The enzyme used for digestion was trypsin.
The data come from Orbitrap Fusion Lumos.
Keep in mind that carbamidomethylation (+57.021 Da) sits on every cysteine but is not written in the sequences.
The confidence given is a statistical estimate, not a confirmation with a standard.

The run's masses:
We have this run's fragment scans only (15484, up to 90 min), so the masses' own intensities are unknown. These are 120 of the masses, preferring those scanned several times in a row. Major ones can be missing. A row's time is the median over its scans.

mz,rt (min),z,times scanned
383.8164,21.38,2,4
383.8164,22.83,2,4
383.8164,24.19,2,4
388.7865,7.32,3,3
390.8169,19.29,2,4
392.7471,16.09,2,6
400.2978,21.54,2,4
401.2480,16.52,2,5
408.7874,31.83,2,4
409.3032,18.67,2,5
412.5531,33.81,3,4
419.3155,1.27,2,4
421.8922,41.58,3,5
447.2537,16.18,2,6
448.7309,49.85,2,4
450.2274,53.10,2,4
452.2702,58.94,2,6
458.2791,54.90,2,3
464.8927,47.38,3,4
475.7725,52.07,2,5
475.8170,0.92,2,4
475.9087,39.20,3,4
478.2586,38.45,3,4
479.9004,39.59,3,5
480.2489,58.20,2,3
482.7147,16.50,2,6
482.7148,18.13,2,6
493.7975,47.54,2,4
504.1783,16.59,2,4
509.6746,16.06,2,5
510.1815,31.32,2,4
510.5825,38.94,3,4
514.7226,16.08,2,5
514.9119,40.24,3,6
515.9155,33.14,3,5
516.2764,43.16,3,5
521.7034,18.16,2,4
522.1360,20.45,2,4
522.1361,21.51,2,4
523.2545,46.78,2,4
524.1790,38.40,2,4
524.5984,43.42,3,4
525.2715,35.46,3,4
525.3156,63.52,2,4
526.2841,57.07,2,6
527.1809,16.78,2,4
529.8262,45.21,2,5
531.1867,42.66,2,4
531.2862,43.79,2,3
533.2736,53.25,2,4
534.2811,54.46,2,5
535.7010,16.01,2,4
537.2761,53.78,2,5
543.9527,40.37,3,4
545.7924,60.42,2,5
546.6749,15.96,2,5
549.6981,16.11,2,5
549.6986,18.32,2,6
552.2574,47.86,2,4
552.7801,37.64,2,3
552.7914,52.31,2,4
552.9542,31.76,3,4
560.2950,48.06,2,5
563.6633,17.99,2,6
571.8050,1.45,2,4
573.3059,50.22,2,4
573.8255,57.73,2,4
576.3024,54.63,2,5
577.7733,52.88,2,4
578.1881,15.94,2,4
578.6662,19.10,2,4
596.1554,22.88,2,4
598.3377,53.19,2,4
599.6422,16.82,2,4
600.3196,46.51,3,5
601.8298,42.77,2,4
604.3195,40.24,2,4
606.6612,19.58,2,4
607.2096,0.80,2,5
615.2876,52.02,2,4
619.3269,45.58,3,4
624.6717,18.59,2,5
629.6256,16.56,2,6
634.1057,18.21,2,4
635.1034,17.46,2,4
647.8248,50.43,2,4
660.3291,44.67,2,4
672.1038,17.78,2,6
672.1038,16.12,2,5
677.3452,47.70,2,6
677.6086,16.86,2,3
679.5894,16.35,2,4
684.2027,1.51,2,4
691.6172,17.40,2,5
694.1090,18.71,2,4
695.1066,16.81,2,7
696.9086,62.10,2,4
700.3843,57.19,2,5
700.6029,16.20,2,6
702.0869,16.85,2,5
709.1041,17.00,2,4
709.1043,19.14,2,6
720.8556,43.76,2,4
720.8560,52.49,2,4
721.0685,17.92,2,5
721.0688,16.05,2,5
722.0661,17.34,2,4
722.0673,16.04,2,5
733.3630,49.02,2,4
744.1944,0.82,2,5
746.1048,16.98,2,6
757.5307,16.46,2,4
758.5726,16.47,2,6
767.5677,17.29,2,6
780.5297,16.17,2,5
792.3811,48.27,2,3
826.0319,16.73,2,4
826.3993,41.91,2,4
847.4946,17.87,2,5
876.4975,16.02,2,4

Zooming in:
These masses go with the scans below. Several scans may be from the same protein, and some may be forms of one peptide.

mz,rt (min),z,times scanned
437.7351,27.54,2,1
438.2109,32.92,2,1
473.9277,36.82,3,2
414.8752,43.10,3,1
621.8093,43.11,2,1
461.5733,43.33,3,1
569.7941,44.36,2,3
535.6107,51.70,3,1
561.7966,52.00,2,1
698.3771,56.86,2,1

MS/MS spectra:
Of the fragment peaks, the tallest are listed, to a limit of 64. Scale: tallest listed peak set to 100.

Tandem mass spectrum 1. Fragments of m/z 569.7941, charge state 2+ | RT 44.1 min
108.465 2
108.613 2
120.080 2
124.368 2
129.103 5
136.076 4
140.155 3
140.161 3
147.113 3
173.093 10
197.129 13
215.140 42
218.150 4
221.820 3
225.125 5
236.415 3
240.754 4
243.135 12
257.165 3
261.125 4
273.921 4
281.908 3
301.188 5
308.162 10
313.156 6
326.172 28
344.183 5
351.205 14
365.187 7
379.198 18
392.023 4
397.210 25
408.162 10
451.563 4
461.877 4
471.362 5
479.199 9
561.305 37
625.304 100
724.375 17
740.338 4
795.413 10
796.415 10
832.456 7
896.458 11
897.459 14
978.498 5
Top hit: ELTAVPYM(ox)AK - high
Labelled peaks:
mz,ion
625.304,y5
215.140,a2
561.305,y5-64
326.172,b3-18
397.210,b4-18
724.375,y6
197.129,internal VP
243.135,b2
896.458,y8
796.415,y7 13C
173.093,internal TA
795.413,y7
408.162,internal PYM(ox)
479.199,internal PYM(ox)A
365.187,y3
832.456,y8-64
313.156,y5^2
225.125,b2-18
344.183,b3
301.188,y3-64
129.103,y1-18
218.150,y2
261.125,internal PY
136.076,Imm-Y
147.113,y1

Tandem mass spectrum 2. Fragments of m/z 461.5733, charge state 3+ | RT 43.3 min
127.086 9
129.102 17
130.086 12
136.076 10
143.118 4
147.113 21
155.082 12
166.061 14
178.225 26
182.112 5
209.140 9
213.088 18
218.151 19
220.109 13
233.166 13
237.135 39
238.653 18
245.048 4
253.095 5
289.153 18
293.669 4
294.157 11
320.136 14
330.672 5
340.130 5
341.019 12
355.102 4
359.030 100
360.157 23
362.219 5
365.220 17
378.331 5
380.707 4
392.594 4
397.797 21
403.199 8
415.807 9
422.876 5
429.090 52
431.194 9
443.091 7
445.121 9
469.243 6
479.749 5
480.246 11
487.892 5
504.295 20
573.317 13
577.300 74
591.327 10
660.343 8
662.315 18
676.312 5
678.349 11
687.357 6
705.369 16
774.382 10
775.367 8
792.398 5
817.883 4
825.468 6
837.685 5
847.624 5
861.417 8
Top hit: VHGPLSNTPDFAK - high
Labelled peaks:
mz,ion
577.300,y5
237.135,b2
360.157,internal PDF
147.113,y1
504.295,b5
218.151,y2
289.153,y5^2
365.220,y3
129.102,y1-18
705.369,b7
573.317,b6-18
130.086,y1-17
678.349,y6
294.157,b3
480.246,y4
591.327,b6
774.382,y7-18
209.140,a2
431.194,internal PDFA
775.367,y7-17
861.417,y8-18
660.343,y6-18
687.357,b7-18
330.672,y6-18^2
792.398,y7

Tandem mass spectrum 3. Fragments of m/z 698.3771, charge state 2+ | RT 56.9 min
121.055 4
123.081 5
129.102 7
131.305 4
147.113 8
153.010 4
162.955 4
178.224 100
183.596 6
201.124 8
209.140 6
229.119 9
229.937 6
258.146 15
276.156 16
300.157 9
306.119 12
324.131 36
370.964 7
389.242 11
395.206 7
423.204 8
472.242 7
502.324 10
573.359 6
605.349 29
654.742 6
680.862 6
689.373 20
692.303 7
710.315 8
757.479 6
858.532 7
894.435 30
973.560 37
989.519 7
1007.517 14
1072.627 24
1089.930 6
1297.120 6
Top hit: EGHVDTALALLEK - high
Labelled peaks:
mz,ion
973.560,y9
324.131,b3
894.435,b9
605.349,y11^2
1072.627,y10
689.373,prec-18^2
276.156,y2
258.146,y2-18
1007.517,b10
306.119,b3-18
389.242,y3
502.324,y4
710.315,b7
423.204,b4
147.113,y1
129.102,y1-18
858.532,y8
989.519,b10-18
692.303,b7-18
395.206,a4
757.479,y7
573.359,y5

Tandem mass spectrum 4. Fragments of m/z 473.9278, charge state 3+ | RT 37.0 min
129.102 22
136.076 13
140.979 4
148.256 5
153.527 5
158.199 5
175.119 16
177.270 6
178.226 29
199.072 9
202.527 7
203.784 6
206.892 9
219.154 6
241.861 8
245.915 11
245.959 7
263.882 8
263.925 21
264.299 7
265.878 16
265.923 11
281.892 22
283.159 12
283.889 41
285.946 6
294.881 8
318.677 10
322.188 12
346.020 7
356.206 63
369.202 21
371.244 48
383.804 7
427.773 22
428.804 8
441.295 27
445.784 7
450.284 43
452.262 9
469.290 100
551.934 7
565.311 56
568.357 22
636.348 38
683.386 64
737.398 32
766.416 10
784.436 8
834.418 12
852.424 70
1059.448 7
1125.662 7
Top hit: RAQLVDTADKFR - high
Labelled peaks:
mz,ion
469.290,b4
852.424,y7
683.386,b6
356.206,b3
565.311,y4
450.284,y3
636.348,y5
737.398,y6
441.295,a4
568.357,b5
369.202,y6^2
175.119,y1
283.159,y4^2
834.418,y7-18
322.188,y2
318.677,y5^2
766.416,b7-18
452.262,b4-17
784.436,b7

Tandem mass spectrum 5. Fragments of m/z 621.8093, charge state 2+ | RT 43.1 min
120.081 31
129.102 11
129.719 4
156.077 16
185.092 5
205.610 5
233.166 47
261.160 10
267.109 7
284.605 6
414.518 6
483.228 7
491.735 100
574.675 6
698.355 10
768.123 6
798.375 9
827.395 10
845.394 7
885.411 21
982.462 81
Top hit: FLPSELRDEH - fairly high
Labelled peaks:
mz,ion
491.735,y8^2
982.462,y8
233.166,a2
120.081,Imm-F
885.411,y7
156.077,y1
261.160,b2
798.375,y6
267.109,y2-18
185.092,internal PS

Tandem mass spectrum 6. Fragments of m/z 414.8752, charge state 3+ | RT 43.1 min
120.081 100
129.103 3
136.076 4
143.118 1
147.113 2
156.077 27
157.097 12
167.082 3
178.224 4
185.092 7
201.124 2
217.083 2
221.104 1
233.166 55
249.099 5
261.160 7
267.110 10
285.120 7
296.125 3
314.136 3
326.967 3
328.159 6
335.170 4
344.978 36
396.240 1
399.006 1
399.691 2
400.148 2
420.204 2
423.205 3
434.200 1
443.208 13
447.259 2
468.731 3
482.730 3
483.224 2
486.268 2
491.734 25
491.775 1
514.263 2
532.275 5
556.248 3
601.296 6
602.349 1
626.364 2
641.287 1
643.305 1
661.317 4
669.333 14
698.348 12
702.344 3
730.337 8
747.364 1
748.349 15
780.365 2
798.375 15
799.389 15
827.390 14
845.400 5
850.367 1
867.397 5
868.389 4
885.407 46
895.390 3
Same neutral mass as scan 5, in a different charge state and at about the same time. Shared peaks include scan 5's b2, y1, y6, y7 and y8^2.
Top hit: FLPSELRDEH - high
Labelled peaks:
mz,ion
120.081,Imm-F
233.166,a2
885.407,y7
156.077,y1
491.734,y8^2
798.375,y6
669.333,y5
443.208,y7^2
698.348,internal PSELRD
157.097,internal PS-28
267.110,y2-18
285.120,y2
185.092,internal PS
261.160,b2
328.159,y8^3
867.397,y7-18
335.170,y5^2
868.389,y7-17
167.082,internal PS-18
296.125,internal PSE-18
314.136,internal PSE
556.248,y4
482.730,y8-18^2
486.268,internal SELR
217.083,internal SE
780.365,y6-18
483.224,y8-17^2
514.263,internal ELRD
400.148,y3
399.691,y6^2
434.200,y7-18^2

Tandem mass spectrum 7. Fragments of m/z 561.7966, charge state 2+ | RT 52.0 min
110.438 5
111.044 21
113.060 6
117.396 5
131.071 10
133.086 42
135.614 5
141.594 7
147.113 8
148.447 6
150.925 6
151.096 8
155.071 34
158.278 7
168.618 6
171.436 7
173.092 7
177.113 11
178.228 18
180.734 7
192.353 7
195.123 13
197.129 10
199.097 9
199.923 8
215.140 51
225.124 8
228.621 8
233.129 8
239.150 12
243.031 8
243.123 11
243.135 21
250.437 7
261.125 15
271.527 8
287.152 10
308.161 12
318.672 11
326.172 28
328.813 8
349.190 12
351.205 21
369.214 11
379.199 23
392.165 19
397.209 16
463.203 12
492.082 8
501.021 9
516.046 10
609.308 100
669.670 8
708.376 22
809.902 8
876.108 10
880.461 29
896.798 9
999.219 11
Relative to scan 1, the neutral mass is about 15.99 Da lighter. Recurring here: that scan's b2 and y1. Shifted by that mass: scan 1's y3 to 349.190, y5 to 609.308, y6 to 708.376, y8 to 880.461.
Top hit: ELTAVPYMAK - high
Labelled peaks:
mz,ion
609.308,y5
215.140,a2
880.461,y8
326.172,b3-18
708.376,y6
243.135,b2
392.165,internal PYM
397.209,b4-18
349.190,y3
463.203,internal PYMA
369.214,internal TAVP
147.113,y1
225.124,b2-18

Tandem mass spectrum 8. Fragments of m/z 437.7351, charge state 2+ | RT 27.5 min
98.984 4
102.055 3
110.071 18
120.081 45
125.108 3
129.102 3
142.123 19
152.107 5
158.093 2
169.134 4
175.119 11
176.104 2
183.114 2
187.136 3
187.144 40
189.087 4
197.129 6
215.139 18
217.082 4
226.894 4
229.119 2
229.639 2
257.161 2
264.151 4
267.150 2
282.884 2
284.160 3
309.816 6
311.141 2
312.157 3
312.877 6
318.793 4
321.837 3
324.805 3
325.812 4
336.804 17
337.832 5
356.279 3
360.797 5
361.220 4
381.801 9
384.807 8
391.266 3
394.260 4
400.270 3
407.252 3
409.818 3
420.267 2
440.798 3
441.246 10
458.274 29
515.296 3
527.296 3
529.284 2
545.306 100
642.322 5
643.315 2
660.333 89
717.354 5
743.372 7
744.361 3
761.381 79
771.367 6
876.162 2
Top hit: ITDSPSVR - high
Labelled peaks:
mz,ion
545.306,y5
660.333,y6
761.381,y7
187.144,a2
458.274,y4
215.139,b2
175.119,y1
441.246,y4-17
743.372,y7-18
197.129,b2-18
642.322,y6-18
217.082,internal TD
361.220,y3
264.151,y5-18^2
189.087,internal TD-28
312.157,b3-18
527.296,y5-18
744.361,y7-17
284.160,internal PSV
229.639,y4^2
257.161,y2-17
158.093,y1-17

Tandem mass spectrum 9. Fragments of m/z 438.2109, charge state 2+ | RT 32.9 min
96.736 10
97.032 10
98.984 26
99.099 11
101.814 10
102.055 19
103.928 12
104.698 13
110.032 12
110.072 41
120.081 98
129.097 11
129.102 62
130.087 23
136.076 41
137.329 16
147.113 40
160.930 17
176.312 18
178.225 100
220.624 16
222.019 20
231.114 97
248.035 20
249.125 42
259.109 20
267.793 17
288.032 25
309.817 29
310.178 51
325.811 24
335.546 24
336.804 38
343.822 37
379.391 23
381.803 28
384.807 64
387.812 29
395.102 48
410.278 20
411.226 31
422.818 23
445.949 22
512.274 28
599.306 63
Top hit: EFSTTYK - high
Labelled peaks:
mz,ion
120.081,Imm-F
599.306,y5
129.102,y1-18
310.178,y2
249.125,a2
136.076,Imm-Y
147.113,y1
411.226,y3
512.274,y4
130.087,y1-17
259.109,b2-18
102.055,a1

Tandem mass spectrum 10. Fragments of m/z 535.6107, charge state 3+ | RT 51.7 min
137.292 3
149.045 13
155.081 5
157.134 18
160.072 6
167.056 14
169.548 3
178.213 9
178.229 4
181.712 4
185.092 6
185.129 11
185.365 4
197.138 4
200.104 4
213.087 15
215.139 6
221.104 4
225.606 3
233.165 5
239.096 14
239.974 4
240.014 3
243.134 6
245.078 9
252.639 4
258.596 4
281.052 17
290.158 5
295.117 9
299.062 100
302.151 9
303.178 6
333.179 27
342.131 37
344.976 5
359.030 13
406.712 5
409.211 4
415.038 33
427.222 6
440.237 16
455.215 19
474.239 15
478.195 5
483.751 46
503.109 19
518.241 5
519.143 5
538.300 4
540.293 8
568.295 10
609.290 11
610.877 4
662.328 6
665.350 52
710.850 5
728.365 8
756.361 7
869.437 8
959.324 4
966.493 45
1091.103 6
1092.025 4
Top hit: LAPDELPGFPQHRQ - high
Labelled peaks:
mz,ion
665.350,y5
483.751,y8^2
966.493,y8
342.131,internal PDE
333.179,y5^2
455.215,internal PDEL
157.134,a2
440.237,y3
474.239,y12^3
185.129,b2
609.290,internal PDELPG
568.295,y4
302.151,internal PGF
869.437,y7
540.293,y9^2
662.328,y11^2
303.178,y2
710.850,y12^2
406.712,y6^2

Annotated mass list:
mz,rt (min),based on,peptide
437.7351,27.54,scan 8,ITDSPSVR
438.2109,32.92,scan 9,EFSTTYK
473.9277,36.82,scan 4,RAQLVDTADKFR
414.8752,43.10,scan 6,FLPSELRDEH
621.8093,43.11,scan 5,FLPSELRDEH
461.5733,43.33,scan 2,VHGPLSNTPDFAK
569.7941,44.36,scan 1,ELTAVPYM(ox)AK
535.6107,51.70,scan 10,LAPDELPGFPQHRQ
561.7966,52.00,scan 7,ELTAVPYMAK
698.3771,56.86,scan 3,EGHVDTALALLEK